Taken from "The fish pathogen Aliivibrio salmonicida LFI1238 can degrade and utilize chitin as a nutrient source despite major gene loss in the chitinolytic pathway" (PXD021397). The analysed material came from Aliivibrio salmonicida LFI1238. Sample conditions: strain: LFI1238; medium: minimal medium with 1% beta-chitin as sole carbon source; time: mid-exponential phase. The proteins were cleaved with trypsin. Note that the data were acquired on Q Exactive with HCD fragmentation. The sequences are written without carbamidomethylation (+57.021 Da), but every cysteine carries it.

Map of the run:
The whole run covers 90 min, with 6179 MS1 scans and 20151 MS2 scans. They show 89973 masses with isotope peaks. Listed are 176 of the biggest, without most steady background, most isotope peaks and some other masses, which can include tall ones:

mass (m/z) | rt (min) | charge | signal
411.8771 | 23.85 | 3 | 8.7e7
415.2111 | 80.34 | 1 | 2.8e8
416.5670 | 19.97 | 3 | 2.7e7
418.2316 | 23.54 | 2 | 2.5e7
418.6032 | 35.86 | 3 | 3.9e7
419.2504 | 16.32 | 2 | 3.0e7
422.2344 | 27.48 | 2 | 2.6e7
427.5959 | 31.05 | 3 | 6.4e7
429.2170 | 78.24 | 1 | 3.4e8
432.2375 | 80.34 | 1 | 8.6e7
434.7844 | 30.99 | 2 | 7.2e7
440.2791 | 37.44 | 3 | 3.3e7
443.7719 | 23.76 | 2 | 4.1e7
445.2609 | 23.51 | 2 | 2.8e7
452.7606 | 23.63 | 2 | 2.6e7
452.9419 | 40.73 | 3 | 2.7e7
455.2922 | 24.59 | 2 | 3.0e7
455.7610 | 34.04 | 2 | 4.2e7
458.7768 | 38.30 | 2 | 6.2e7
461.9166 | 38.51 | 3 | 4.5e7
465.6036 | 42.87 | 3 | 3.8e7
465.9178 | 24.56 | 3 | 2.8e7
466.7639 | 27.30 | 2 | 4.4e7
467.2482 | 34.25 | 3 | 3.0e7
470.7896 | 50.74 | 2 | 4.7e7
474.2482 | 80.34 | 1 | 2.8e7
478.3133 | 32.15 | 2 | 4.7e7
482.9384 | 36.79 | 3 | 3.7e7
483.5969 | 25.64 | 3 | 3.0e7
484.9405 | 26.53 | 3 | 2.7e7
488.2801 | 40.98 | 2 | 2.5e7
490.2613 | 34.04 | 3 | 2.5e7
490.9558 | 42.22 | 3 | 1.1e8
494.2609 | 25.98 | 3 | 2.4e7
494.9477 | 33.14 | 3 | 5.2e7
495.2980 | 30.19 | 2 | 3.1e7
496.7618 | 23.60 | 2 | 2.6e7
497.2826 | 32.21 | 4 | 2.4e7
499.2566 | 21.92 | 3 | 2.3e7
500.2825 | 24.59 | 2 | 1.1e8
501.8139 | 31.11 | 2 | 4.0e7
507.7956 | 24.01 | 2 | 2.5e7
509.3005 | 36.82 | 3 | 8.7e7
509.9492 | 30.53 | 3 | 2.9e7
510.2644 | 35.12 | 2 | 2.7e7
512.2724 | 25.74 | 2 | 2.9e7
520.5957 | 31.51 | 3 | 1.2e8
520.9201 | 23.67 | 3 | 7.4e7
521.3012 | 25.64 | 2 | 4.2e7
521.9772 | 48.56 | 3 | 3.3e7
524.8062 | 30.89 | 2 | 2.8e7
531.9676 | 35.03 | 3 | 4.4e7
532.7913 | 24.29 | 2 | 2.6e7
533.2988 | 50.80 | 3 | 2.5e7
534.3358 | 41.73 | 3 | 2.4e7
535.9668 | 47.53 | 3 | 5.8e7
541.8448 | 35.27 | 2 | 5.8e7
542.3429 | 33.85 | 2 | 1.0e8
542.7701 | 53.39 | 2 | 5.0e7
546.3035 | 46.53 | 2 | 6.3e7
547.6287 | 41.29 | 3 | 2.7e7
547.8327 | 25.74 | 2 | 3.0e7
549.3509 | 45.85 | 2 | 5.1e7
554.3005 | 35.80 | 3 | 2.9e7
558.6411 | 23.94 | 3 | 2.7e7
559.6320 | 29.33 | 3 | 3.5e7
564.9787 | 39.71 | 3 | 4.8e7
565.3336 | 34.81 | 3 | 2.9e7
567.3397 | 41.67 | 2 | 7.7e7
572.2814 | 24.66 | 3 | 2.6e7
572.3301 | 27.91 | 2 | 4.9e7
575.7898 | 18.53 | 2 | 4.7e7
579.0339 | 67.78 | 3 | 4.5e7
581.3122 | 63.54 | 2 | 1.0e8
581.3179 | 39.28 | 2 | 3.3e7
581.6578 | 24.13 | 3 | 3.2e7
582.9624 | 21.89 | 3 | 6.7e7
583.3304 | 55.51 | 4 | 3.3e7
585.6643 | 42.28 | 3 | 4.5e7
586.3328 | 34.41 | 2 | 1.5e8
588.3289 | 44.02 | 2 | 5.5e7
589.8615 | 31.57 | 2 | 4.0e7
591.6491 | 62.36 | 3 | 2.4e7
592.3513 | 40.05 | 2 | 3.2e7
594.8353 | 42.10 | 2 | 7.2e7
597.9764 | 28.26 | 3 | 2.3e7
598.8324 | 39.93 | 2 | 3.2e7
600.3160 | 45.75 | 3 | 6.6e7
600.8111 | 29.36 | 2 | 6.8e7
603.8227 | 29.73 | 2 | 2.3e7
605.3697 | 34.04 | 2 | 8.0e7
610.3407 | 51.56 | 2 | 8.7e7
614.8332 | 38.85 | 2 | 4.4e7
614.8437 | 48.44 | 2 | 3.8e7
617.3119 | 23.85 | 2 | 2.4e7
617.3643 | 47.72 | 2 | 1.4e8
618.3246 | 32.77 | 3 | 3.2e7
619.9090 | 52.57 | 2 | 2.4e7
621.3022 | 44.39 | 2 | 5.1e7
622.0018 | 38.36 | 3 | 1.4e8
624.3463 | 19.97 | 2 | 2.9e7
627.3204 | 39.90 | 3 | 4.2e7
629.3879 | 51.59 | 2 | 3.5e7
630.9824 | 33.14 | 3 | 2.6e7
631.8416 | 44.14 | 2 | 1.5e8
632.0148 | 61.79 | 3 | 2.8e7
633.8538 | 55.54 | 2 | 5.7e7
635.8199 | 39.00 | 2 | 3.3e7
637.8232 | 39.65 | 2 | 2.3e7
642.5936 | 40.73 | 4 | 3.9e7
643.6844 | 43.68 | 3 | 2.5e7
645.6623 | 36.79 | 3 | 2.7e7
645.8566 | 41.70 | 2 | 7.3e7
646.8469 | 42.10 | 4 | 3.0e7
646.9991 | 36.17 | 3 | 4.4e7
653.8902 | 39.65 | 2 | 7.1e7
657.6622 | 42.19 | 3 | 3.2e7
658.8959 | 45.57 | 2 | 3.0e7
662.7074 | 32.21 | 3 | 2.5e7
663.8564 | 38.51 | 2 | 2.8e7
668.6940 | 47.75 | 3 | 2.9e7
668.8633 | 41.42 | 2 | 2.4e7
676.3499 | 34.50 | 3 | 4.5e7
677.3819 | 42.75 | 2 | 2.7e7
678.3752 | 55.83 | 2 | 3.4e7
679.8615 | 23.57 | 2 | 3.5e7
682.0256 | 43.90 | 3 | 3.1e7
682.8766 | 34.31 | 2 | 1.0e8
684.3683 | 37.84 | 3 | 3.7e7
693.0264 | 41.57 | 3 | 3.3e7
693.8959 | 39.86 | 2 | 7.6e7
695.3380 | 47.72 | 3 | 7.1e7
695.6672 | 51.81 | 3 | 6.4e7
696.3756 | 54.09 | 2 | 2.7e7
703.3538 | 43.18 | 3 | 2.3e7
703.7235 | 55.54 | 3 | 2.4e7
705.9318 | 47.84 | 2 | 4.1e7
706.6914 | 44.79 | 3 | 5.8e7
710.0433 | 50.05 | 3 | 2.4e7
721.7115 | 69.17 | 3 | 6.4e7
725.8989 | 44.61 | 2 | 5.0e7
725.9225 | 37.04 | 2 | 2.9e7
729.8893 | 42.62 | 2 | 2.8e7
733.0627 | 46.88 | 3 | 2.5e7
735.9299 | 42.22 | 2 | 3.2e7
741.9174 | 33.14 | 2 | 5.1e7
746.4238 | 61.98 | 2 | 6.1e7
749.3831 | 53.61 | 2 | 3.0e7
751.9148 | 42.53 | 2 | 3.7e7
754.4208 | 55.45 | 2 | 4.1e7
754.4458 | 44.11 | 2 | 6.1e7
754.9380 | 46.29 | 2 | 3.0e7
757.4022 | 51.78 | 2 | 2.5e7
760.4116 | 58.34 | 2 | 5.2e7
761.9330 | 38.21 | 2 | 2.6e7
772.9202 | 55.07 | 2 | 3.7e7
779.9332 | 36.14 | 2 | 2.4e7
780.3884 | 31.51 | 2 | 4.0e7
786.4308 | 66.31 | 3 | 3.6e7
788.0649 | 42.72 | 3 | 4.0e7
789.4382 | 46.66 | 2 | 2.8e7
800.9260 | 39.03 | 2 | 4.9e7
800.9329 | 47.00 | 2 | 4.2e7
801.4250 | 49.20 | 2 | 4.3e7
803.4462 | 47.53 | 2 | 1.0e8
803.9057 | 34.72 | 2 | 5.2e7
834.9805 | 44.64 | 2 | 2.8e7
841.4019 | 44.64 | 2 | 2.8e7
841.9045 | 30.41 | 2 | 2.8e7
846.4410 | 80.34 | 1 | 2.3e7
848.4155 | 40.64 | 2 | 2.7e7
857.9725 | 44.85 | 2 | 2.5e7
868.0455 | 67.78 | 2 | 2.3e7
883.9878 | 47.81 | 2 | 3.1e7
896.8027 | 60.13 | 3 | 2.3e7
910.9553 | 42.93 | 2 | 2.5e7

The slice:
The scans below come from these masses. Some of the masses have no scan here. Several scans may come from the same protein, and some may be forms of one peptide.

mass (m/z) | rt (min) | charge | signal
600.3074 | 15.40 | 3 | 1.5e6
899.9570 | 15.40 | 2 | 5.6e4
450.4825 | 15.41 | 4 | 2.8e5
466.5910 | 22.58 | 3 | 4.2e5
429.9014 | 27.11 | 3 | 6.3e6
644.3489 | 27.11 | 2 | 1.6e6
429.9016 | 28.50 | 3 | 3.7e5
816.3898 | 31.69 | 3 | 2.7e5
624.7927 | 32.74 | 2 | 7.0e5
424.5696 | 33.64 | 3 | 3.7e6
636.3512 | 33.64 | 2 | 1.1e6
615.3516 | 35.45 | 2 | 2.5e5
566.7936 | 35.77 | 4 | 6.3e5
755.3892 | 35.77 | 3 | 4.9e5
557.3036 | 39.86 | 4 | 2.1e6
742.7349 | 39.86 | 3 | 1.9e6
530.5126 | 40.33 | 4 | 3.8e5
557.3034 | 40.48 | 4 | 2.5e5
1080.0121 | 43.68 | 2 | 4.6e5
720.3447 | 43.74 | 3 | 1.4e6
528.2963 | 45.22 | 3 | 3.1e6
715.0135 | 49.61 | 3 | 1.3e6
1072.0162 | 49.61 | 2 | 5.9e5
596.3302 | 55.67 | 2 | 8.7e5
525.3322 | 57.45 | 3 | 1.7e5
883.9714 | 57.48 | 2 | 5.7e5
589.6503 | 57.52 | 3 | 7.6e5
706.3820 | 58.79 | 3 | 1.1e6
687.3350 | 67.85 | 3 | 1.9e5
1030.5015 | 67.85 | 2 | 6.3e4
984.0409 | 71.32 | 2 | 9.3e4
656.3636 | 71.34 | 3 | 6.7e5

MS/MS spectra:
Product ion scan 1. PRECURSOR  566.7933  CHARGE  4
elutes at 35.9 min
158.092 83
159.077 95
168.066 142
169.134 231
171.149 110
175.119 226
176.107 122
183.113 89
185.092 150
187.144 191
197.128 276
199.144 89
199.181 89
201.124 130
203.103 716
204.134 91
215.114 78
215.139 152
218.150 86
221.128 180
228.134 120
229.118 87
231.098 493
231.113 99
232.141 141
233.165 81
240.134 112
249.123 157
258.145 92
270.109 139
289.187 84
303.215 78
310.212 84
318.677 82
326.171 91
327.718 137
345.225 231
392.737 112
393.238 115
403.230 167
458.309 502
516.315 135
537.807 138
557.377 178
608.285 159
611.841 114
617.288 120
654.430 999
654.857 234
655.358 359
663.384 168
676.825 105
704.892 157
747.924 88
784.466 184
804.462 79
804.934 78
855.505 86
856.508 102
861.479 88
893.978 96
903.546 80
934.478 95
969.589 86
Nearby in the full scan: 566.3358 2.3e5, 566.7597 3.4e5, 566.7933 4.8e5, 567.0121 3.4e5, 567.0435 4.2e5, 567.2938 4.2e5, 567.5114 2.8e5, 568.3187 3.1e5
Identified fragments:
y6: 654.430
a2: 203.103
y4: 458.309
b2: 231.098
internal PV: 197.128
y3: 345.225
internal PV-CO: 169.134
y1: 175.119
internal TL-CO: 187.144
y7-NH3: 784.466
internal FT-CO: 221.128
y5: 557.377
internal FT: 249.123
internal TL: 215.139
y2: 232.141
y6++: 327.718
internal LN: 228.134
y7-NH3++ isotope: 393.238
y7-NH3++: 392.737
internal FT-H2O: 231.113
internal PVL: 310.212
y1-NH3: 158.092
y2-NH3: 215.114
Candidates:
1. TEFTLNDRTHM[Oxidation]TFPVLLGR [high]
Source protein: Lipoprotein (VSAL_II0788, B6ES57)

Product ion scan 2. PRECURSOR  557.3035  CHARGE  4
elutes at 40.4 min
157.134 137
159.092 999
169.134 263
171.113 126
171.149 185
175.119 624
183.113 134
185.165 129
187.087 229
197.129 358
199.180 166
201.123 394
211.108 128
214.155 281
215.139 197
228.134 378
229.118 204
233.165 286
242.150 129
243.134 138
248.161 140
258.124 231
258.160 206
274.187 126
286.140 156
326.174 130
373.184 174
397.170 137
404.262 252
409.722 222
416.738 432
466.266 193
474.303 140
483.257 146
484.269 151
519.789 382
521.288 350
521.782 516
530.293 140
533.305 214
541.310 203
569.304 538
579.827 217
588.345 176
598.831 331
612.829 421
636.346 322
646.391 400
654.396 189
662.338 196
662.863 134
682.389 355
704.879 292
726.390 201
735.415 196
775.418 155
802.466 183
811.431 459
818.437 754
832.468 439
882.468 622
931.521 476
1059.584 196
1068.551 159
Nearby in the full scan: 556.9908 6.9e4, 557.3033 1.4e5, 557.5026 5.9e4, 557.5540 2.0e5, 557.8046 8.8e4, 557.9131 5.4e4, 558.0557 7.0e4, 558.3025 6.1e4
Identified fragments: no ion series assigned
Candidates: not identified

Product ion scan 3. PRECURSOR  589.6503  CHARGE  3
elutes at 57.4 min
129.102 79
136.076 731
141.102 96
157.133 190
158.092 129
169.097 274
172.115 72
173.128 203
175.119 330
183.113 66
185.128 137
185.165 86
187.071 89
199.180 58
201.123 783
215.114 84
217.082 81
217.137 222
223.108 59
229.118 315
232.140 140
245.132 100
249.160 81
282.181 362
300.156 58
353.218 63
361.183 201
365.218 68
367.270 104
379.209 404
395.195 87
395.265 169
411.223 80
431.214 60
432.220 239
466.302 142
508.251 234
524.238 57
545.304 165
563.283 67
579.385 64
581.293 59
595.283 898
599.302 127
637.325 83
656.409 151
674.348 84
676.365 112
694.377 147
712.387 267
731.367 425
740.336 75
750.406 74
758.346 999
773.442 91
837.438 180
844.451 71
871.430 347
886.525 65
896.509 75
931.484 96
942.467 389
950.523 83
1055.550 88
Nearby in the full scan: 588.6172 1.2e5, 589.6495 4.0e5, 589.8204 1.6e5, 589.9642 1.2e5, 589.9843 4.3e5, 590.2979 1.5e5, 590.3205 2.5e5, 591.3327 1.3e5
Identified fragments:
y6: 758.346
y5: 595.283
b2: 201.123
Imm-Y: 136.076
y3: 379.209
y8: 942.467
internal PAL: 282.181
y7: 871.430
y1: 175.119
internal PA: 169.097
b7: 712.387
y4: 508.251
a2: 173.128
internal AL-CO: 157.133
internal PALI: 395.265
b7-H2O: 694.377
internal PALIA: 466.302
y2: 232.140
internal AL: 185.128
y1-NH3: 158.092
b6: 599.302
internal PA-CO: 141.102
y9: 1055.550
y2-NH3: 215.114
internal SE: 217.082
internal EPAL: 411.223
y6-H2O: 740.336
b9: 896.509
b2-H2O: 183.113
internal PALIAL: 579.385
b4: 431.214
b6-H2O: 581.293
Candidates:
1. LSTEPALIALYSEFGR [very high]
Source protein: Ribosomal RNA large subunit methyltransferase K/L (rlmL, B6ELD3)
Likely co-fragmented peptide: MLFGMGSLSLGELAGER, charge 3, m/z 589.96; its peaks: b2 245.132, y3 361.183, y4 432.220, y5 545.304, y6 674.348, y7 731.367, y8 844.451, y9 931.484

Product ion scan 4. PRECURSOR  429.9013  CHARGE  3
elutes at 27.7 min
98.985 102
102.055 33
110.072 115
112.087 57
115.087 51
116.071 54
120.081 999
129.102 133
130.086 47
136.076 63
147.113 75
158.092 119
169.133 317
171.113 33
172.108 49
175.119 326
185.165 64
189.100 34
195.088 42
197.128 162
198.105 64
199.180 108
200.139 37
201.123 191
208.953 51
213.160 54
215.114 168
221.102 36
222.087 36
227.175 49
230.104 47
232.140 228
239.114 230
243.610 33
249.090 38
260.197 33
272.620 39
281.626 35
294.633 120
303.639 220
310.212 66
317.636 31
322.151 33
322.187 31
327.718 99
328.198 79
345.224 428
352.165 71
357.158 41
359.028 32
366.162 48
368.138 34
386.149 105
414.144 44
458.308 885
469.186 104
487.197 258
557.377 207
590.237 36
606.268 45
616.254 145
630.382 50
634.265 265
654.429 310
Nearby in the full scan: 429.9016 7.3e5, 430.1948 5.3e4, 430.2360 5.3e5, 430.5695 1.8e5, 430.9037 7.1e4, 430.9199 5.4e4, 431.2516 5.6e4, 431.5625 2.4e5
Compared with scan 1, this peptide measures about 976.46 Da lighter. Recurring here: that scan's y1, y2, y3, y4, y5, y6 and y6++.
Identified fragments:
Imm-F: 120.081
y4: 458.308
y3: 345.224
y1: 175.119
internal PV-CO: 169.133
y6: 654.429
b5: 634.265
b4: 487.197
b2: 239.114
y2: 232.140
y5: 557.377
y2-NH3: 215.114
internal PV: 197.128
b5-H2O: 616.254
y1-NH3: 158.092
Imm-H: 110.072
internal LL-CO: 199.180
b3: 386.149
b4-H2O: 469.186
y6++: 327.718
y3-NH3: 328.198
internal PVL: 310.212
internal VL-CO: 185.165
Imm-R-NH3: 112.087
internal VL: 213.160
internal LL: 227.175
b6++: 366.162
a5: 606.268
b6-H2O++: 357.158
internal M[Oxidation]T: 249.090
b2-H2O: 221.102
b3-H2O: 368.138
b3-CH4SO: 322.151
internal LG: 171.113
b5++: 317.636
Candidates:
1. THM[Oxidation]TFPVLLGR [very high]
Source protein: Lipoprotein (VSAL_II0788, B6ES57)

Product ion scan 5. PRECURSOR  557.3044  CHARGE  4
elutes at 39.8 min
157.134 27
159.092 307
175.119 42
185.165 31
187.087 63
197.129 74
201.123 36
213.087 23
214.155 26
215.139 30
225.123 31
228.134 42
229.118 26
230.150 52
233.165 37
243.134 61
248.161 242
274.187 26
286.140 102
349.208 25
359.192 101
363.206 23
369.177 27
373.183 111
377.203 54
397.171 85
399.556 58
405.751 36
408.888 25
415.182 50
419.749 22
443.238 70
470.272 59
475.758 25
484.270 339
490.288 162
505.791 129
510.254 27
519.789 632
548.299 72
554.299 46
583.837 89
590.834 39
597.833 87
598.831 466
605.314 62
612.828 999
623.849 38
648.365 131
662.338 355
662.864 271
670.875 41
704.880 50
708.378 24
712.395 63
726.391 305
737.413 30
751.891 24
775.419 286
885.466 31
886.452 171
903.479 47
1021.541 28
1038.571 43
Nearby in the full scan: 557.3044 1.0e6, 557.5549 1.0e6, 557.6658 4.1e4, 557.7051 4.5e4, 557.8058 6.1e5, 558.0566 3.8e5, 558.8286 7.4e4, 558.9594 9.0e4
Identified fragments:
b10++: 612.828
b9++: 519.789
y6: 662.338
b8++: 484.270
Imm-W: 159.092
b12++: 726.391
y7: 775.419
y2: 248.161
y8-NH3: 886.452
y4: 490.288
b3: 373.183
internal IGD: 286.140
y3-H2O: 359.192
internal PV: 197.129
y8-H2O++: 443.238
y5: 605.314
internal IE: 243.134
y3: 377.203
y2-H2O: 230.150
internal GDLE: 415.182
y8: 903.479
b9: 1038.571
internal VQ: 228.134
internal DL-CO: 201.123
internal IE-H2O: 225.123
y8-H2O: 885.466
internal IE-CO: 215.139
b9-NH3: 1021.541
internal DL: 229.118
b10+++: 408.888
b8-NH3++: 475.758
b6-NH3: 708.378
b6++: 363.206
b7++: 419.749
Candidates:
1. RTDRPVIEAWVQIGDLETK [very high]
Source protein: Lipoprotein (VSAL_II0788, B6ES57)

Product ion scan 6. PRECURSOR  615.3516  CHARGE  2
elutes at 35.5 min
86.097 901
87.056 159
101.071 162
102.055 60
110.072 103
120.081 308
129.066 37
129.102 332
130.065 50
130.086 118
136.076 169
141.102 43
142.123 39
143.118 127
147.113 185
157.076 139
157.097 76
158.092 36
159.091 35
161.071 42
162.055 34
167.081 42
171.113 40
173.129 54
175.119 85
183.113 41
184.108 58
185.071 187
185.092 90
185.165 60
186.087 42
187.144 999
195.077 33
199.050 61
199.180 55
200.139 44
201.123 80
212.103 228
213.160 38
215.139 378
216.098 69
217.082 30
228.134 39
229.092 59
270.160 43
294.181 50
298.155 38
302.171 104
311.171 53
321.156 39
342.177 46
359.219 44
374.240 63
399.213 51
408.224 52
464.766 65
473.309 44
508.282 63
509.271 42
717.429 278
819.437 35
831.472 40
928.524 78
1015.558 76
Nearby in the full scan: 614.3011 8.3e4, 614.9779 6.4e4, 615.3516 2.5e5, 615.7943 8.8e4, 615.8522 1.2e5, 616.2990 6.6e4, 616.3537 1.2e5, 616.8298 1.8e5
Identified fragments:
a2: 187.144
Imm-L/I: 86.097
b2: 215.139
y1-H2O: 129.102
Imm-F: 120.081
y6: 717.429
internal PN: 212.103
y1: 147.113
Imm-N: 87.056
y1-NH3: 130.086
b3: 302.171
internal SP: 185.092
internal IS: 201.123
y8: 928.524
internal SP-CO: 157.097
y9: 1015.558
y8++: 464.766
y3: 374.240
y9++: 508.282
internal PN-CO: 184.108
internal IS-CO: 173.129
y6++: 359.219
y4: 473.309
internal NL-CO: 200.139
internal SP-H2O: 167.081
internal IS-H2O: 183.113
y7: 831.472
internal NL: 228.134
Candidates:
1. TISPNPFVNLK [very high]
Source protein: Uncharacterized protein (VSAL_p320_30, B6ET71)

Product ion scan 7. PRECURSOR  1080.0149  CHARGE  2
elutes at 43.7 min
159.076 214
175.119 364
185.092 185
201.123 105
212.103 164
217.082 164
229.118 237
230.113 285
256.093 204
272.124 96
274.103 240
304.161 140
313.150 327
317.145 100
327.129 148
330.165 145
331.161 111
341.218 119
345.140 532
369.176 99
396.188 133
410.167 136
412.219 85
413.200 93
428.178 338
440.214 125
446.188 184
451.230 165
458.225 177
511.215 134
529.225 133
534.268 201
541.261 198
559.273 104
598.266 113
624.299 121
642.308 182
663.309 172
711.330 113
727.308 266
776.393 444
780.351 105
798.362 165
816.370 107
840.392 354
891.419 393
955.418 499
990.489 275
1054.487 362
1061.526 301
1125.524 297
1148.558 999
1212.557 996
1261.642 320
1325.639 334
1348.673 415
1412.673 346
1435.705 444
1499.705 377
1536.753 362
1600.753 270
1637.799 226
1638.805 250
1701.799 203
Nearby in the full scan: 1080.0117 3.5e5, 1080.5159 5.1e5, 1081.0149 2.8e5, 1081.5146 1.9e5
Identified fragments:
y10-CH4SO: 1148.558
y10: 1212.557
internal DTGA: 345.140
y7: 955.418
y13-CH4SO: 1435.705
y6-CH4SO: 776.393
y12-CH4SO: 1348.673
y7-CH4SO: 891.419
y13: 1499.705
y1: 175.119
y14-CH4SO: 1536.753
y8: 1054.487
y6: 840.392
y12: 1412.673
y11: 1325.639
y11-CH4SO: 1261.642
y9-CH4SO: 1061.526
y9: 1125.524
internal TGA: 230.113
y8-CH4SO: 990.489
y14: 1600.753
y5: 727.308
y15-CH4SO isotope: 1638.805
internal DTG: 274.103
b2: 229.118
y15-CH4SO: 1637.799
internal TG: 159.076
internal DTG-H2O: 256.093
y15: 1701.799
y4-CH4SO: 534.268
b6-H2O: 541.261
b7-H2O: 642.308
b5: 458.225
y5-CH4SO: 663.309
y3: 451.230
internal DT: 217.082
internal TGA-H2O: 212.103
b3: 330.165
y2: 304.161
b5-H2O: 440.214
y4: 598.266
internal TGAT: 331.161
b9-H2O: 816.370
a2: 201.123
b6: 559.273
b4-H2O: 369.176
Candidates:
1. IDTGATTSSISAVDIEM[Oxidation]FER [very high]
Source protein: Lipoprotein (VSAL_II0788, B6ES57)

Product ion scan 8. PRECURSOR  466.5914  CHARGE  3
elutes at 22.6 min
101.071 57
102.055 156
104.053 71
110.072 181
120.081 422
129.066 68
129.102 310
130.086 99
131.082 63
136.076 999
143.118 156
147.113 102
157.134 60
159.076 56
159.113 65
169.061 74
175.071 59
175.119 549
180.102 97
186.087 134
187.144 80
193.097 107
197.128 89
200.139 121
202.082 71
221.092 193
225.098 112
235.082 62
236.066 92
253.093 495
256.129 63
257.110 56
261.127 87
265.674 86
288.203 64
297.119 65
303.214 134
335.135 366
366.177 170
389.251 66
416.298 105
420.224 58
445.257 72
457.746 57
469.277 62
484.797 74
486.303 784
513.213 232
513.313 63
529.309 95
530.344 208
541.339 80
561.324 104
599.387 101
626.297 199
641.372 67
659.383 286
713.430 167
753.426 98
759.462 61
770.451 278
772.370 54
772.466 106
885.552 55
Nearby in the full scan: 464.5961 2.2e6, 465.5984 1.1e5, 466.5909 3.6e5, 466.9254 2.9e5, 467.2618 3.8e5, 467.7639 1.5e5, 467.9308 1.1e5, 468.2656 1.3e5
Identified fragments:
y1: 175.119
b2: 253.093
y5: 659.383
b4: 513.213
y4: 530.344
b5: 626.297
Imm-H: 110.072
b3: 366.177
Imm-E: 102.055
y2: 303.214
y3-NH3++: 200.139
a2: 225.098
y6: 772.466
y3: 416.298
y4++: 265.674
prec-CH4SO+++: 445.257
Imm-M: 104.053
y5-H2O: 641.372
y4-NH3: 513.313
b2-H2O: 235.082
b4++: 257.110
y7: 885.552
Candidates:
1. DHIM[Oxidation]LLENLKR [very high]
Source protein: Ribosomal RNA large subunit methyltransferase K/L (rlmL, B6ELD3)

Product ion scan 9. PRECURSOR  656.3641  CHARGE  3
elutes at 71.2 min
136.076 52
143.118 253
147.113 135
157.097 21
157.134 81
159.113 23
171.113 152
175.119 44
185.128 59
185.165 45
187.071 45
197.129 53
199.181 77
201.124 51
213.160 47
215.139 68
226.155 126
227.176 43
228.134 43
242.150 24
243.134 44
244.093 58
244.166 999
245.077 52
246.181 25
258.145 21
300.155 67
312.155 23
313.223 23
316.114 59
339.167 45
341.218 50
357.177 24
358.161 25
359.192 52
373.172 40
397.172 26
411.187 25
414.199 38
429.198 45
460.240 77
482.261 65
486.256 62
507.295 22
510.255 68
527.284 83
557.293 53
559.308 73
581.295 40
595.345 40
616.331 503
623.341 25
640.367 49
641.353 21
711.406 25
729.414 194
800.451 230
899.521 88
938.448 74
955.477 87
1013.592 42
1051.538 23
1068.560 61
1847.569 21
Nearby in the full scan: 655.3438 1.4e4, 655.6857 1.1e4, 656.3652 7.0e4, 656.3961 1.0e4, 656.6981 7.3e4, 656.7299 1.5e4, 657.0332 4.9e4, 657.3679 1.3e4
Identified fragments:
y2: 244.166
y6: 616.331
a2: 143.118
y8: 800.451
y7: 729.414
b2: 171.113
y1: 147.113
y2-H2O: 226.155
y9: 899.521
b9: 955.477
b5: 527.284
internal LA-CO: 157.134
y4: 460.240
internal LL-CO: 199.181
b9-NH3: 938.448
y5: 559.308
b5-NH3: 510.255
internal LE-CO: 215.139
b3: 300.155
b10: 1068.560
internal LA: 185.128
internal ADE: 316.114
internal EN: 244.093
internal DE: 245.077
y3: 359.192
internal VT: 201.124
internal NLL: 341.218
b6: 640.367
internal LV: 213.160
internal LADE: 429.198
internal LV-CO: 185.165
internal AD: 187.071
internal LEN-H2O: 339.167
internal LE: 243.134
internal LL: 227.176
internal NL: 228.134
internal GVTD: 373.172
b4: 414.199
b4-NH3: 397.172
b7: 711.406
b6-NH3: 623.341
internal DEL: 358.161
internal LEN: 357.177
internal ALG: 242.150
b10-NH3: 1051.538
internal GVT: 258.145
internal GV: 157.097
Candidates:
1. GLENLLADELVALGVTDPK [very high]
Source protein: Ribosomal RNA large subunit methyltransferase K/L (rlmL, B6ELD3)

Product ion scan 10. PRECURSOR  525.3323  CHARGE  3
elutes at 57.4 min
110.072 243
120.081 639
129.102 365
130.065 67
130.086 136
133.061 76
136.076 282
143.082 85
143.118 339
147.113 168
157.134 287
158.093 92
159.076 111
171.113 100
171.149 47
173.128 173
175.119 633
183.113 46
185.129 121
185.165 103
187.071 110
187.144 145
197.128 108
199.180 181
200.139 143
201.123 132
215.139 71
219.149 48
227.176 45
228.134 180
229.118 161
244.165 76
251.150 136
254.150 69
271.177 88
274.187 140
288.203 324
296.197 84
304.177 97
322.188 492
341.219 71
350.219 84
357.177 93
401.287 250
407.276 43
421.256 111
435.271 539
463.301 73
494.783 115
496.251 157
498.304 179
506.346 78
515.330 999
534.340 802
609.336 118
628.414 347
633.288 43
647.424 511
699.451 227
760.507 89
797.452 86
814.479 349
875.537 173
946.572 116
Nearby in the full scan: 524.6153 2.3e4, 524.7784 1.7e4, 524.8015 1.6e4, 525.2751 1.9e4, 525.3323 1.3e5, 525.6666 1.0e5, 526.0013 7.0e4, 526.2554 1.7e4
Identified fragments:
y4: 515.330
b5: 534.340
y1: 175.119
b4: 435.271
b6: 647.424
b3: 322.188
y7: 814.479
y5: 628.414
y2: 288.203
a2: 157.134
y3: 401.287
Imm-H: 110.072
y6: 699.451
internal II-CO: 199.180
internal LN: 228.134
y4-NH3: 498.304
b8: 875.537
internal ID: 229.118
internal LN-CO: 200.139
internal IH: 251.150
internal ID-CO: 201.123
b2: 185.129
b9: 946.572
internal DA-CO: 159.076
internal DA: 187.071
b3-H2O: 304.177
y1-NH3: 158.093
b7: 760.507
y2-NH3: 271.177
y7-NH3: 797.452
internal HLV: 350.219
a5: 506.346
internal IHLV: 463.301
internal LNL: 341.219
internal II: 227.176
a4: 407.276
Candidates:
1. AIHLVIIDALNLIR [very high]
Source protein: Flap endonuclease Xni (xni, B6EGG3)

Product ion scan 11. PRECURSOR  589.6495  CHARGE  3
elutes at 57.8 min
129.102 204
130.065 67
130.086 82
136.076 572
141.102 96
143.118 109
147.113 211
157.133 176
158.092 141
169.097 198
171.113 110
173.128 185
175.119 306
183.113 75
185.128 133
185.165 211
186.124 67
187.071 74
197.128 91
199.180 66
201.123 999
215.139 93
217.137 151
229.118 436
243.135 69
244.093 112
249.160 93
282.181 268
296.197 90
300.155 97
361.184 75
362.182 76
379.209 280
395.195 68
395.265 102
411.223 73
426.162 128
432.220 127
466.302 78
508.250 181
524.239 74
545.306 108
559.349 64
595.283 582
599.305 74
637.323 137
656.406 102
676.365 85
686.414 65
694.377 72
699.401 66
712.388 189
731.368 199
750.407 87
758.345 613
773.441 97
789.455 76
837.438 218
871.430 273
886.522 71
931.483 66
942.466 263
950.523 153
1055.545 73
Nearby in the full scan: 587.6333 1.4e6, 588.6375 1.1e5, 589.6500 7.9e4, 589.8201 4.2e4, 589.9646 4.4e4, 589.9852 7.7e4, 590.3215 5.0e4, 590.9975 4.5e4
The same precursor as scan 3 and at about the same time. The peaks in common include scan 3's y1, y3, y4, y5, y6, y7, y8 and y9.
Identified fragments:
b2: 201.123
y6: 758.345
y5: 595.283
Imm-Y: 136.076
y1: 175.119
y3: 379.209
y7: 871.430
internal PAL: 282.181
y8: 942.466
internal PA: 169.097
b7: 712.388
a2: 173.128
y4: 508.250
internal AL-CO: 157.133
y1-NH3: 158.092
internal AL: 185.128
internal PALI: 395.265
internal PA-CO: 141.102
internal PALIA: 466.302
y3-NH3: 362.182
b2-H2O: 183.113
b6: 599.305
internal EPAL: 411.223
y9: 1055.545
b7-H2O: 694.377
Candidates:
1. LSTEPALIALYSEFGR [very high]
Source protein: Ribosomal RNA large subunit methyltransferase K/L (rlmL, B6ELD3)
Likely co-fragmented peptide: MLFGMGSLSLGELAGER, charge 3, m/z 589.96; its peaks: y3 361.184, y4 432.220, y5 545.306, y7 731.368, y9 931.483

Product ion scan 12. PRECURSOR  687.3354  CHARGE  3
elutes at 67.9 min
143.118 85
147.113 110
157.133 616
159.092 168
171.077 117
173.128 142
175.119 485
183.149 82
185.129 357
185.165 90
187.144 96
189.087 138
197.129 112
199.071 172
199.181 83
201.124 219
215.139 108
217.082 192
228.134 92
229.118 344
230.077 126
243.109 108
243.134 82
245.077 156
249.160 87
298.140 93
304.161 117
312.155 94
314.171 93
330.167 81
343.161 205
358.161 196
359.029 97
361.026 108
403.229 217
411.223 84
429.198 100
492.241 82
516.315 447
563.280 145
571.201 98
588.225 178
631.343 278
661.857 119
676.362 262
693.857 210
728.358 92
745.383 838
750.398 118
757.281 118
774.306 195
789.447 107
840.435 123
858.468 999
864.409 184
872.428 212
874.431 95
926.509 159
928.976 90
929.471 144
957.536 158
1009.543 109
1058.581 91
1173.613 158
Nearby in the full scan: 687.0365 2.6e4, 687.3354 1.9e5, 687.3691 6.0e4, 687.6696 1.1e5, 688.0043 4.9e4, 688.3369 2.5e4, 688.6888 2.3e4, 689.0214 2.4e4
Identified fragments:
y7: 858.468
y6: 745.383
y1: 175.119
y4: 516.315
internal ID: 229.118
y5: 631.343
internal TV: 201.124
y3: 403.229
internal LND: 343.161
b6: 774.306
b2: 217.082
b5: 588.225
b2-H2O: 199.071
Imm-W: 159.092
y10: 1173.613
y8: 957.536
internal TV-CO: 173.128
a2: 189.087
internal DN: 230.077
b6-NH3: 757.281
y2: 304.161
internal NQ: 243.109
b5-NH3: 571.201
internal IDT-H2O: 312.155
internal LN: 228.134
y6-NH3: 728.358
y9: 1058.581
internal IDT: 330.167
Candidates:
1. TDNQEWIDTVLNDLVER [very high]
Source protein: Regulatory protein RecX (VSAL_II0944, B6ESK7)

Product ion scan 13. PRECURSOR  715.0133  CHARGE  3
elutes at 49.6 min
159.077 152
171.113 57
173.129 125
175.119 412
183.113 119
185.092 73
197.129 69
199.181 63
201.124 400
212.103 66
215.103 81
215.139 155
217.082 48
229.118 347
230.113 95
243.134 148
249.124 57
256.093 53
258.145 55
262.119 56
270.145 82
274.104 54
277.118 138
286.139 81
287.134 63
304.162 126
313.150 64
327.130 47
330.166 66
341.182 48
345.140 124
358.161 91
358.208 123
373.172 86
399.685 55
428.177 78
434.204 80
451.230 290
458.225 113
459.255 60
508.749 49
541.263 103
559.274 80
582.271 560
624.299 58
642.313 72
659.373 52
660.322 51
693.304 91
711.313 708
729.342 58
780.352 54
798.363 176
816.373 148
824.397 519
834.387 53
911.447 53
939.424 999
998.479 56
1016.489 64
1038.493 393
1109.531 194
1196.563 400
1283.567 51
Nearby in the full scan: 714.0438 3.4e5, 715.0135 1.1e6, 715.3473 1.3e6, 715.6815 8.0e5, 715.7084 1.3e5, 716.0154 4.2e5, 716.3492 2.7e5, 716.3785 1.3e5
Against scan 7, the neutral mass is about 16.00 Da lighter. Recurring here: scan 7's b2, b3, b5, b6, y1, y2 and y3. Shifted by that mass: scan 7's y4 to 582.271, y5 to 711.313, y6 to 824.397, y7 to 939.424, y8 to 1038.493.
Identified fragments:
y7: 939.424
y5: 711.313
y4: 582.271
y6: 824.397
y1: 175.119
a2: 201.124
y10: 1196.563
y8: 1038.493
b2: 229.118
y3: 451.230
y9: 1109.531
internal IE-CO: 215.139
internal TG: 159.077
internal IE: 243.134
b9-H2O: 816.373
internal FE: 277.118
y2: 304.162
internal DTGA: 345.140
b5: 458.225
b6-H2O: 541.263
internal TGA: 230.113
y5-H2O: 693.304
internal DIE: 358.161
internal SAVD: 373.172
internal AVD: 286.139
internal VD: 215.103
y3-NH3: 434.204
b6: 559.274
b7-H2O: 642.313
b3: 330.166
internal TGA-H2O: 212.103
b11-H2O: 1016.489
y2-NH3: 287.134
b8-H2O: 729.342
internal FE-CO: 249.124
internal AV: 171.113
internal SAV: 258.145
internal DTG: 274.104
internal DTG-H2O: 256.093
b9: 834.387
b7: 660.322
internal DT: 217.082
Candidates:
1. IDTGATTSSISAVDIEMFER [very high]
Source protein: Lipoprotein (VSAL_II0788, B6ES57)

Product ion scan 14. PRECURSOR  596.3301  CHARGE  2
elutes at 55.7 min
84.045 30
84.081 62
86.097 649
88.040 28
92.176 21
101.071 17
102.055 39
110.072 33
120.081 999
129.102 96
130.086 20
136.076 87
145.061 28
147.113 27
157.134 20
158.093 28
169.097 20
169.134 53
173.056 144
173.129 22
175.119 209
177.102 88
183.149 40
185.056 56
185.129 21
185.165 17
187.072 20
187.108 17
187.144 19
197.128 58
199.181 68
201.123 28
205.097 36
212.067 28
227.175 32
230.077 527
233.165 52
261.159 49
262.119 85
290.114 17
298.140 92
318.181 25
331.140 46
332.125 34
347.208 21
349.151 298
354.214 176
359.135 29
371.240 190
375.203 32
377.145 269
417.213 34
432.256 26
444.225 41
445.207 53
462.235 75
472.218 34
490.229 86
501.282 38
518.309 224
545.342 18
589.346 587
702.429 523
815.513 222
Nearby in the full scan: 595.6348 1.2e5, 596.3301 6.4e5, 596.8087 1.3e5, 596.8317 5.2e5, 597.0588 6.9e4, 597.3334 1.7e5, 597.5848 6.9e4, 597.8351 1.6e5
Identified fragments:
Imm-F: 120.081
Imm-L/I: 86.097
y5: 589.346
b3: 230.077
y6: 702.429
a4: 349.151
b4: 377.145
y4: 518.309
y7: 815.513
y1: 175.119
y3: 371.240
y3-NH3: 354.214
b2: 173.056
internal GF-CO: 177.102
b5: 490.229
internal GGF: 262.119
a5: 462.235
internal LI-CO: 199.181
internal PV: 197.128
internal PV-CO: 169.134
internal FL-CO: 233.165
internal FL: 261.159
y4-NH3: 501.282
internal GF: 205.097
b5-H2O: 472.218
internal LI: 227.175
internal GGFL: 375.203
b4-H2O: 359.135
a2: 145.061
b3-H2O: 212.067
a1: 88.040
y1-NH3: 158.093
internal GFL: 318.181
internal IA: 185.129
internal IA-CO: 157.134
Candidates:
1. DGGFLIAFPVR [very high]
Source protein: Uncharacterized protein (VSAL_p320_30, B6ET71)

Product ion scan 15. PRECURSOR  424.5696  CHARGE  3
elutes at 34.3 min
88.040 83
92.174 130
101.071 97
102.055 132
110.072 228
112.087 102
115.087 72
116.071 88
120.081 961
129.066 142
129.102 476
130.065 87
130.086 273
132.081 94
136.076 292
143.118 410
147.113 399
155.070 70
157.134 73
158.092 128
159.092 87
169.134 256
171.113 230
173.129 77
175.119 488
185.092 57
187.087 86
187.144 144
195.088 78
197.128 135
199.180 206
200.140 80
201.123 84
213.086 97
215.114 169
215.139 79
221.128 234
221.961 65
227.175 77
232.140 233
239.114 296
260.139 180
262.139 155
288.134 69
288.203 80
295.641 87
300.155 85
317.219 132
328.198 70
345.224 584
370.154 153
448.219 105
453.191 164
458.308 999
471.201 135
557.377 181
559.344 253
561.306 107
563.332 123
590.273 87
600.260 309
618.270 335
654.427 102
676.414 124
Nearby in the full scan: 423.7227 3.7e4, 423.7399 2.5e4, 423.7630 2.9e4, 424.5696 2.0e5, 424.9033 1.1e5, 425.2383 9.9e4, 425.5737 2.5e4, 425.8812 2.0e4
Relative to scan 4, this peptide measures about 16.00 Da lighter. Shared peaks include scan 4's b2, y1, y2, y3, y4, y5 and y6. Shifted by that mass: scan 4's b3 to 370.154, b4 to 471.201, b5 to 618.270.
Identified fragments:
y4: 458.308
Imm-F: 120.081
y3: 345.224
y1: 175.119
internal LG-CO: 143.118
b5: 618.270
b5-H2O: 600.260
b2: 239.114
internal PV-CO: 169.134
y2: 232.140
internal LG: 171.113
Imm-H: 110.072
internal LL-CO: 199.180
y5: 557.377
y2-NH3: 215.114
b4-H2O: 453.191
b3: 370.154
internal PV: 197.128
b4: 471.201
y1-NH3: 158.092
Imm-R-NH3: 112.087
y6: 654.427
a5: 590.273
internal LL: 227.175
y3-NH3: 328.198
Candidates:
1. THMTFPVLLGR [very high]
Source protein: Lipoprotein (VSAL_II0788, B6ES57)

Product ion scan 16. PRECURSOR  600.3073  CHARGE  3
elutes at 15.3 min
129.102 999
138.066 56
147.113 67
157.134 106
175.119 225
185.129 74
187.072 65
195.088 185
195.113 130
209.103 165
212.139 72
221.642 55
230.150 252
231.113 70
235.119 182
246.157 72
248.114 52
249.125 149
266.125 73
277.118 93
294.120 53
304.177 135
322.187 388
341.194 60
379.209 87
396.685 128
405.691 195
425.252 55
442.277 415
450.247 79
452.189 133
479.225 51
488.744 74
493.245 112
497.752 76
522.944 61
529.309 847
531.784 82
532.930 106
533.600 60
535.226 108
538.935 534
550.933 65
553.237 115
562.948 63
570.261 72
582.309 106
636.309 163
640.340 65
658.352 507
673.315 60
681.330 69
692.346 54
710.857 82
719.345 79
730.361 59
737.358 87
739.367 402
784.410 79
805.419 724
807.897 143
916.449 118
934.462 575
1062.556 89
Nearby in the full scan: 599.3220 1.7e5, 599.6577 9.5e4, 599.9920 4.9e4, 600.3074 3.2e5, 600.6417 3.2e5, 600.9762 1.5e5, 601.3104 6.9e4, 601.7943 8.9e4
Identified fragments:
y5: 529.309
y7: 805.419
y8: 934.462
y15+++: 538.935
y6: 658.352
y4: 442.277
y14++: 739.367
b3: 322.187
internal TK: 230.150
y1: 175.119
internal HG: 195.088
internal AH: 209.103
b7: 636.309
internal EF-CO: 249.125
y15++: 807.897
b3-H2O: 304.177
y8-H2O: 916.449
y14+++: 493.245
a2: 157.134
y10++: 582.309
internal EF: 277.118
y9: 1062.556
b8: 737.358
b4: 379.209
y13++: 710.857
y9++: 531.784
b5: 450.247
b8-H2O: 719.345
b10++: 497.752
b2: 185.129
b10-H2O++: 488.744
internal AHG: 266.125
internal TK-H2O: 212.139
y2: 246.157
y6-H2O: 640.340
internal GE: 187.072
y14-H2O++: 730.361
y4++: 221.642
y4-NH3: 425.252
Candidates:
1. LAHGAGETKEFESPVAR [very high]
Source protein: Lipoprotein (VSAL_II0788, B6ES57)

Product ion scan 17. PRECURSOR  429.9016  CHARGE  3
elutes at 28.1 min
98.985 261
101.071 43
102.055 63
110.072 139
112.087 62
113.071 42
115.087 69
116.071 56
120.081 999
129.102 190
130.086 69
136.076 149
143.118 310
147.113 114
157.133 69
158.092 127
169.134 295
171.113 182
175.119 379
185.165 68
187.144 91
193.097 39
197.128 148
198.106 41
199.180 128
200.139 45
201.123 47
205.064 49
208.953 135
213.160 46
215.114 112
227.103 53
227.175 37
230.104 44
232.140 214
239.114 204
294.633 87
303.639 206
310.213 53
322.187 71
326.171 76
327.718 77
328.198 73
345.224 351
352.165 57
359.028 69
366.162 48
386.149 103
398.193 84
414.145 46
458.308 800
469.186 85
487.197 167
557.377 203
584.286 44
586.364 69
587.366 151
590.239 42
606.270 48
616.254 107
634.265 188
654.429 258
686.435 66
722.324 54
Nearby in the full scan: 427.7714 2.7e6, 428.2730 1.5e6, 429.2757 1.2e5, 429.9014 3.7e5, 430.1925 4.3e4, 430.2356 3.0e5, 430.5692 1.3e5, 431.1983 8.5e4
Same precursor as scan 4 and at about the same time. The peaks in common include scan 4's b6++, y1, y2, y3, y4, y5, y6 and y6++.
Identified fragments:
Imm-F: 120.081
y4: 458.308
y1: 175.119
y3: 345.224
internal LG-CO: 143.118
internal PV-CO: 169.134
y6: 654.429
y2: 232.140
b2: 239.114
y5: 557.377
b5: 634.265
internal LG: 171.113
b4: 487.197
internal PV: 197.128
Imm-H: 110.072
internal LL-CO: 199.180
y1-NH3: 158.092
y2-NH3: 215.114
b5-H2O: 616.254
b3: 386.149
b4-H2O: 469.186
y6++: 327.718
y3-NH3: 328.198
internal VL-CO: 185.165
Imm-R-NH3: 112.087
internal PVL: 310.213
a5: 606.270
b6++: 366.162
internal VL: 213.160
internal LL: 227.175
Candidates:
1. THM[Oxidation]TFPVLLGR [very high]
Source protein: Lipoprotein (VSAL_II0788, B6ES57)

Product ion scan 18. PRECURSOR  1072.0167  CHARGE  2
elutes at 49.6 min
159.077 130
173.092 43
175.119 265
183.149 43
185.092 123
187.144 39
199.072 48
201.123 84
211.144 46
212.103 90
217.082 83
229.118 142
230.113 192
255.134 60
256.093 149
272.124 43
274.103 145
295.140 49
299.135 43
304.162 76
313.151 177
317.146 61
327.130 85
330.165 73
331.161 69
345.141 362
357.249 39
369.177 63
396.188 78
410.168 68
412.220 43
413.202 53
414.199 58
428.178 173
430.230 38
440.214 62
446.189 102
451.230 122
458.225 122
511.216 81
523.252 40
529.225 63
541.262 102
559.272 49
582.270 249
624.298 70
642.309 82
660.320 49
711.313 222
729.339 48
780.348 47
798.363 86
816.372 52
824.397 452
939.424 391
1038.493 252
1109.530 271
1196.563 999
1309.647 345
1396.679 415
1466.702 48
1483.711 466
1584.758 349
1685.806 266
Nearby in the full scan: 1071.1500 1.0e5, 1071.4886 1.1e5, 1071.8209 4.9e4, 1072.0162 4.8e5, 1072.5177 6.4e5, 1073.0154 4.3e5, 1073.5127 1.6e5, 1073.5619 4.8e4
Same neutral mass as scan 13, at another charge and at about the same time. The peaks in common include that scan's y3, y4, y5, y6, y7, y8, y9 and y10.
Identified fragments:
y10: 1196.563
y13: 1483.711
y6: 824.397
y12: 1396.679
y7: 939.424
internal DTGA: 345.141
y14: 1584.758
y11: 1309.647
y9: 1109.530
y15: 1685.806
y1: 175.119
y8: 1038.493
y4: 582.270
y5: 711.313
internal TGA: 230.113
internal DTG-H2O: 256.093
internal DTG: 274.103
b2: 229.118
internal TG: 159.077
b5: 458.225
y3: 451.230
b6-H2O: 541.262
internal TGA-H2O: 212.103
a2: 201.123
internal DT: 217.082
b7-H2O: 642.309
y2: 304.162
b3: 330.165
internal TGAT: 331.161
b4-H2O: 369.177
b5-H2O: 440.214
b9-H2O: 816.372
b6: 559.272
b7: 660.320
b8-H2O: 729.339
internal DT-H2O: 199.072
internal AT: 173.092
a5: 430.230
Candidates:
1. IDTGATTSSISAVDIEMFER [very high]
Source protein: Lipoprotein (VSAL_II0788, B6ES57)

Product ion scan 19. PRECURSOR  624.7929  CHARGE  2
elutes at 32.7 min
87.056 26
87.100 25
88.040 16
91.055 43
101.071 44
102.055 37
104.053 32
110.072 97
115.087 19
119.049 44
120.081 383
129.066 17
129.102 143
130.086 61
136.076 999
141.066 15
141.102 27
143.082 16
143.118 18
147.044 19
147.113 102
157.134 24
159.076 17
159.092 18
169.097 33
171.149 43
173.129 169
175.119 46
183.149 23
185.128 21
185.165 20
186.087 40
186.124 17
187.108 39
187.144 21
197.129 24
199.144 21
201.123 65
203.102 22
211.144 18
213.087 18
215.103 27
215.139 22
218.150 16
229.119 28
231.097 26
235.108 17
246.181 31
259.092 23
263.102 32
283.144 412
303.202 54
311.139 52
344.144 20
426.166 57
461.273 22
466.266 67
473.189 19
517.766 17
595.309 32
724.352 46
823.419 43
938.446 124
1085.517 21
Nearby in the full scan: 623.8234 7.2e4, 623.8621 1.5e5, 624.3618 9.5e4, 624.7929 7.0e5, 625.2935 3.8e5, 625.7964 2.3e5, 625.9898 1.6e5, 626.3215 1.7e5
Identified fragments:
Imm-Y: 136.076
a2: 283.144
Imm-F: 120.081
y1-H2O: 129.102
y8: 938.446
y1: 147.113
y4: 466.266
internal VE-CO: 201.123
y1-NH3: 130.086
b3: 426.166
y3: 303.202
b2: 311.139
y6: 724.352
y7: 823.419
internal DV-CO: 187.108
Imm-E: 102.055
internal FD: 263.102
y5: 595.309
y2: 246.181
internal VE: 229.119
internal DV: 215.103
internal EE-CO: 231.097
internal EE: 259.092
y9: 1085.517
internal DVE: 344.144
internal DVEE: 473.189
internal FD-CO: 235.108
Imm-D: 88.040
Candidates:
1. YFDVEEYGVK [very high]
Source protein: Ribosomal RNA large subunit methyltransferase K/L (rlmL, B6ELD3)

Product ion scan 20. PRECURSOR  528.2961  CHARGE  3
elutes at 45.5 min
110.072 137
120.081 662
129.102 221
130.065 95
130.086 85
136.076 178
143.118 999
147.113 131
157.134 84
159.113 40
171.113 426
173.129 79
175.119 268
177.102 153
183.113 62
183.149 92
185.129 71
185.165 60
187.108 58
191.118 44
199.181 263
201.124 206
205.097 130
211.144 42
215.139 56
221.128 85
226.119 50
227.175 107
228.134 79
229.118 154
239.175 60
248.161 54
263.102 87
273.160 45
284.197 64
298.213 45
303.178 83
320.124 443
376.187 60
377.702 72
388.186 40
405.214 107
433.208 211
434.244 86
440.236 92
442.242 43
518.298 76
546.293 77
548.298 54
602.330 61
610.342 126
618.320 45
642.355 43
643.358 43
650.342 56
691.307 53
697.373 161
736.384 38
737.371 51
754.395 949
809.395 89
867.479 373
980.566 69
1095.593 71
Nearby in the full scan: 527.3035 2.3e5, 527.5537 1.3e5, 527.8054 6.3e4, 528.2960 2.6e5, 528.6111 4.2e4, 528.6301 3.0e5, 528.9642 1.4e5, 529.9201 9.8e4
Identified fragments:
a2: 143.118
y7: 754.395
Imm-F: 120.081
internal GFD: 320.124
b2: 171.113
y8: 867.479
y1: 175.119
internal IL-CO: 199.181
internal LGFD: 433.208
internal DL-CO: 201.124
y6: 697.373
internal DL: 229.118
internal GF-CO: 177.102
Imm-H: 110.072
internal GF: 205.097
y5: 610.342
internal IL: 227.175
y3: 440.236
internal FD: 263.102
y8++: 434.244
y2: 303.178
y7++: 377.702
y10: 1095.593
y9: 980.566
b3: 284.197
internal FDL: 376.187
y12++: 650.342
y10++: 548.298
y7-NH3: 737.371
y7-H2O: 736.384
Candidates:
1. GILGFDLIGSGLHQR [very high]
Source protein: Ribosomal RNA large subunit methyltransferase K/L (rlmL, B6ELD3)

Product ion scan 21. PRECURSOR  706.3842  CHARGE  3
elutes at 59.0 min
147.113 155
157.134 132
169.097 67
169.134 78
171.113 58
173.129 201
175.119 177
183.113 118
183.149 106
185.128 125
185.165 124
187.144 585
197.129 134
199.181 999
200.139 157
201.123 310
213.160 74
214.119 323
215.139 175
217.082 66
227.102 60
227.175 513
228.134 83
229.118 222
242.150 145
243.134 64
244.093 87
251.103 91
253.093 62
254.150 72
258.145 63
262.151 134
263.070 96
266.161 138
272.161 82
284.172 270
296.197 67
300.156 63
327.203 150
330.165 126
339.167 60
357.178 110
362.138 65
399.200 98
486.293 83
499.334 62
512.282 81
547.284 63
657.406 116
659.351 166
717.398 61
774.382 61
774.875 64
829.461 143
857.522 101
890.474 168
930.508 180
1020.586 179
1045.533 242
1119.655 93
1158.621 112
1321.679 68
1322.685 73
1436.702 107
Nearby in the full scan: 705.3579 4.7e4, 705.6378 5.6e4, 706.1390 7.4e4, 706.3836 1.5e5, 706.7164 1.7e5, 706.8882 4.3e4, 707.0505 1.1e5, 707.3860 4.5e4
Identified fragments:
a2: 199.181
b2: 227.175
y2: 284.172
y9: 1045.533
y8: 930.508
y5: 659.351
y1: 147.113
internal IVN: 327.203
y7: 829.461
y2-H2O: 266.161
y10: 1158.621
internal LQD: 357.178
y12: 1436.702
y3: 399.200
internal TGL: 272.161
y4: 512.282
y11 isotope: 1322.685
internal TGL-H2O: 254.150
y11: 1321.679
y13-NH3++: 774.382
Candidates:
1. LIVNLQDYLDTGLFLDHK [very high]
Source protein: Ribosomal RNA large subunit methyltransferase K/L (rlmL, B6ELD3)
Likely co-fragmented peptide: TIDLIKEDLGQIDM[Oxidation]VVYSLASPVRK, charge 4, m/z 705.64; its peaks: b2 215.139, b3 330.165, y4 499.334, y6 657.406, y8 857.522, y9 1020.586, y10 1119.655

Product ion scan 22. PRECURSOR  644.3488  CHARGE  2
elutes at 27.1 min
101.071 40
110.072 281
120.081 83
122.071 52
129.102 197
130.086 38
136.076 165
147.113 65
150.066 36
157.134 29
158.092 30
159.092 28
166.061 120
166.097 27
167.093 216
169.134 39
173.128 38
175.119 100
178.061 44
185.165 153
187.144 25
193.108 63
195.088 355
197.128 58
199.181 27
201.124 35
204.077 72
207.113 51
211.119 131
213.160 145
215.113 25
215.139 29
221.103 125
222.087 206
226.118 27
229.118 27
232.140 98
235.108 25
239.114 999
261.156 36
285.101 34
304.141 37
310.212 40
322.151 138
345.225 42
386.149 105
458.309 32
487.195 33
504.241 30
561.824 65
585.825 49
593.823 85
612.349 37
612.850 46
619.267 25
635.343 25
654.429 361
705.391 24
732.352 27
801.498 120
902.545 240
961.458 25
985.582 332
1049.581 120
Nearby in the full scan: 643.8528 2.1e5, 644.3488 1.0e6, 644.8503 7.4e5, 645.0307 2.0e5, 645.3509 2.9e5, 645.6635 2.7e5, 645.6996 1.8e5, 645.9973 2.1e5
The same neutral mass as scan 17, in a different charge state. Shared peaks include that scan's b2, b3, b4, y1, y2, y3, y4 and y6.
Identified fragments:
b2: 239.114
y6: 654.429
y9-CH4SO: 985.582
Imm-H: 110.072
y8: 902.545
internal VL-CO: 185.165
internal VL: 213.160
b3-CH4SO: 322.151
a2: 211.119
b2-H2O: 221.103
y7: 801.498
y9: 1049.581
b3: 386.149
y1: 175.119
y2: 232.140
y10++: 593.823
Imm-F: 120.081
y10-CH4SO++: 561.824
internal PV: 197.128
prec-CH4SO++ isotope: 612.850
y3: 345.225
internal PVL: 310.212
internal PV-CO: 169.134
prec-CH4SO++: 612.349
internal HM[Oxidation]: 285.101
b4: 487.195
y4: 458.309
y1-NH3: 158.092
prec-H2O++: 635.343
y2-NH3: 215.113
Candidates:
1. THM[Oxidation]TFPVLLGR [very high]
Source protein: Lipoprotein (VSAL_II0788, B6ES57)

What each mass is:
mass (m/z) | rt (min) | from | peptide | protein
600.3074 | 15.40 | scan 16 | LAHGAGETKEFESPVAR | Lipoprotein (B6ES57)
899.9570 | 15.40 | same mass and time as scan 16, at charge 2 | LAHGAGETKEFESPVAR | Lipoprotein (B6ES57)
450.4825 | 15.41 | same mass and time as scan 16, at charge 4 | LAHGAGETKEFESPVAR | Lipoprotein (B6ES57)
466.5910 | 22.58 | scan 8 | DHIM[Oxidation]LLENLKR | rlmL
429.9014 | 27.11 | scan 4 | THM[Oxidation]TFPVLLGR | Lipoprotein (B6ES57)
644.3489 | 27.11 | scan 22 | THM[Oxidation]TFPVLLGR | Lipoprotein (B6ES57)
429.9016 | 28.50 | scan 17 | THM[Oxidation]TFPVLLGR | Lipoprotein (B6ES57)
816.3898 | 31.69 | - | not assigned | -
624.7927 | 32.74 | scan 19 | YFDVEEYGVK | rlmL
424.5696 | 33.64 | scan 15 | THMTFPVLLGR | Lipoprotein (B6ES57)
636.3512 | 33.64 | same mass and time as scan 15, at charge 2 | THMTFPVLLGR | Lipoprotein (B6ES57)
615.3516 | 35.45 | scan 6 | TISPNPFVNLK | Uncharacterized protein (B6ET71)
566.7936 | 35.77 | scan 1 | TEFTLNDRTHM[Oxidation]TFPVLLGR | Lipoprotein (B6ES57)
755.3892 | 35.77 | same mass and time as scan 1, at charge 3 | TEFTLNDRTHM[Oxidation]TFPVLLGR | Lipoprotein (B6ES57)
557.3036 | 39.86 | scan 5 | RTDRPVIEAWVQIGDLETK | Lipoprotein (B6ES57)
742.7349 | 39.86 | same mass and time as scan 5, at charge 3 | RTDRPVIEAWVQIGDLETK | Lipoprotein (B6ES57)
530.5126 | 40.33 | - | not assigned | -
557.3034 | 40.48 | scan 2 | not assigned | -
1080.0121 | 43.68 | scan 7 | IDTGATTSSISAVDIEM[Oxidation]FER | Lipoprotein (B6ES57)
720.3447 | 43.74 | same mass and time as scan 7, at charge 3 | IDTGATTSSISAVDIEM[Oxidation]FER | Lipoprotein (B6ES57)
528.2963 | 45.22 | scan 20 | GILGFDLIGSGLHQR | rlmL
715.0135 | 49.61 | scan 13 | IDTGATTSSISAVDIEMFER | Lipoprotein (B6ES57)
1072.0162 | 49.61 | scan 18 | IDTGATTSSISAVDIEMFER | Lipoprotein (B6ES57)
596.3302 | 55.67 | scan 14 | DGGFLIAFPVR | Uncharacterized protein (B6ET71)
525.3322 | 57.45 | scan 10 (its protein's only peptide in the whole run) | AIHLVIIDALNLIR | xni (rests on one peptide)
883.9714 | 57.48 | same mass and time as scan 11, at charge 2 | LSTEPALIALYSEFGR | rlmL
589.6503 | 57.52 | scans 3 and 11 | LSTEPALIALYSEFGR | rlmL
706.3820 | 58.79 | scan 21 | LIVNLQDYLDTGLFLDHK | rlmL
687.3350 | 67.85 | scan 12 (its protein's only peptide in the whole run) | TDNQEWIDTVLNDLVER | Regulatory protein RecX (B6ESK7) (rests on one peptide)
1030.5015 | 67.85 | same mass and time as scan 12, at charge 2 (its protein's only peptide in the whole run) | TDNQEWIDTVLNDLVER | Regulatory protein RecX (B6ESK7) (rests on one peptide)
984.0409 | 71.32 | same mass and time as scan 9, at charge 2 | GLENLLADELVALGVTDPK | rlmL
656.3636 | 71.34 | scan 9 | GLENLLADELVALGVTDPK | rlmL

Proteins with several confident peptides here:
- Scans 1, 4, 5, 7, 13, 15, 16, 17, 18 and 22: 5 peptides of Lipoprotein (VSAL_II0788, B6ES57). These scans cover residues 104-123, 133-149 and 161-198 of its 222 residues.
- Scans 3, 8, 9, 11, 19, 20 and 21: 6 peptides of Ribosomal RNA large subunit methyltransferase K/L (rlmL, B6ELD3). These scans cover residues 11-29, 148-162, 315-330, 501-528 and 635-645 of its 705 residues.
- Scans 6 and 14: 2 peptides of Uncharacterized protein (VSAL_p320_30, B6ET71). These scans cover residues 69-79 and 309-319 of its 429 residues.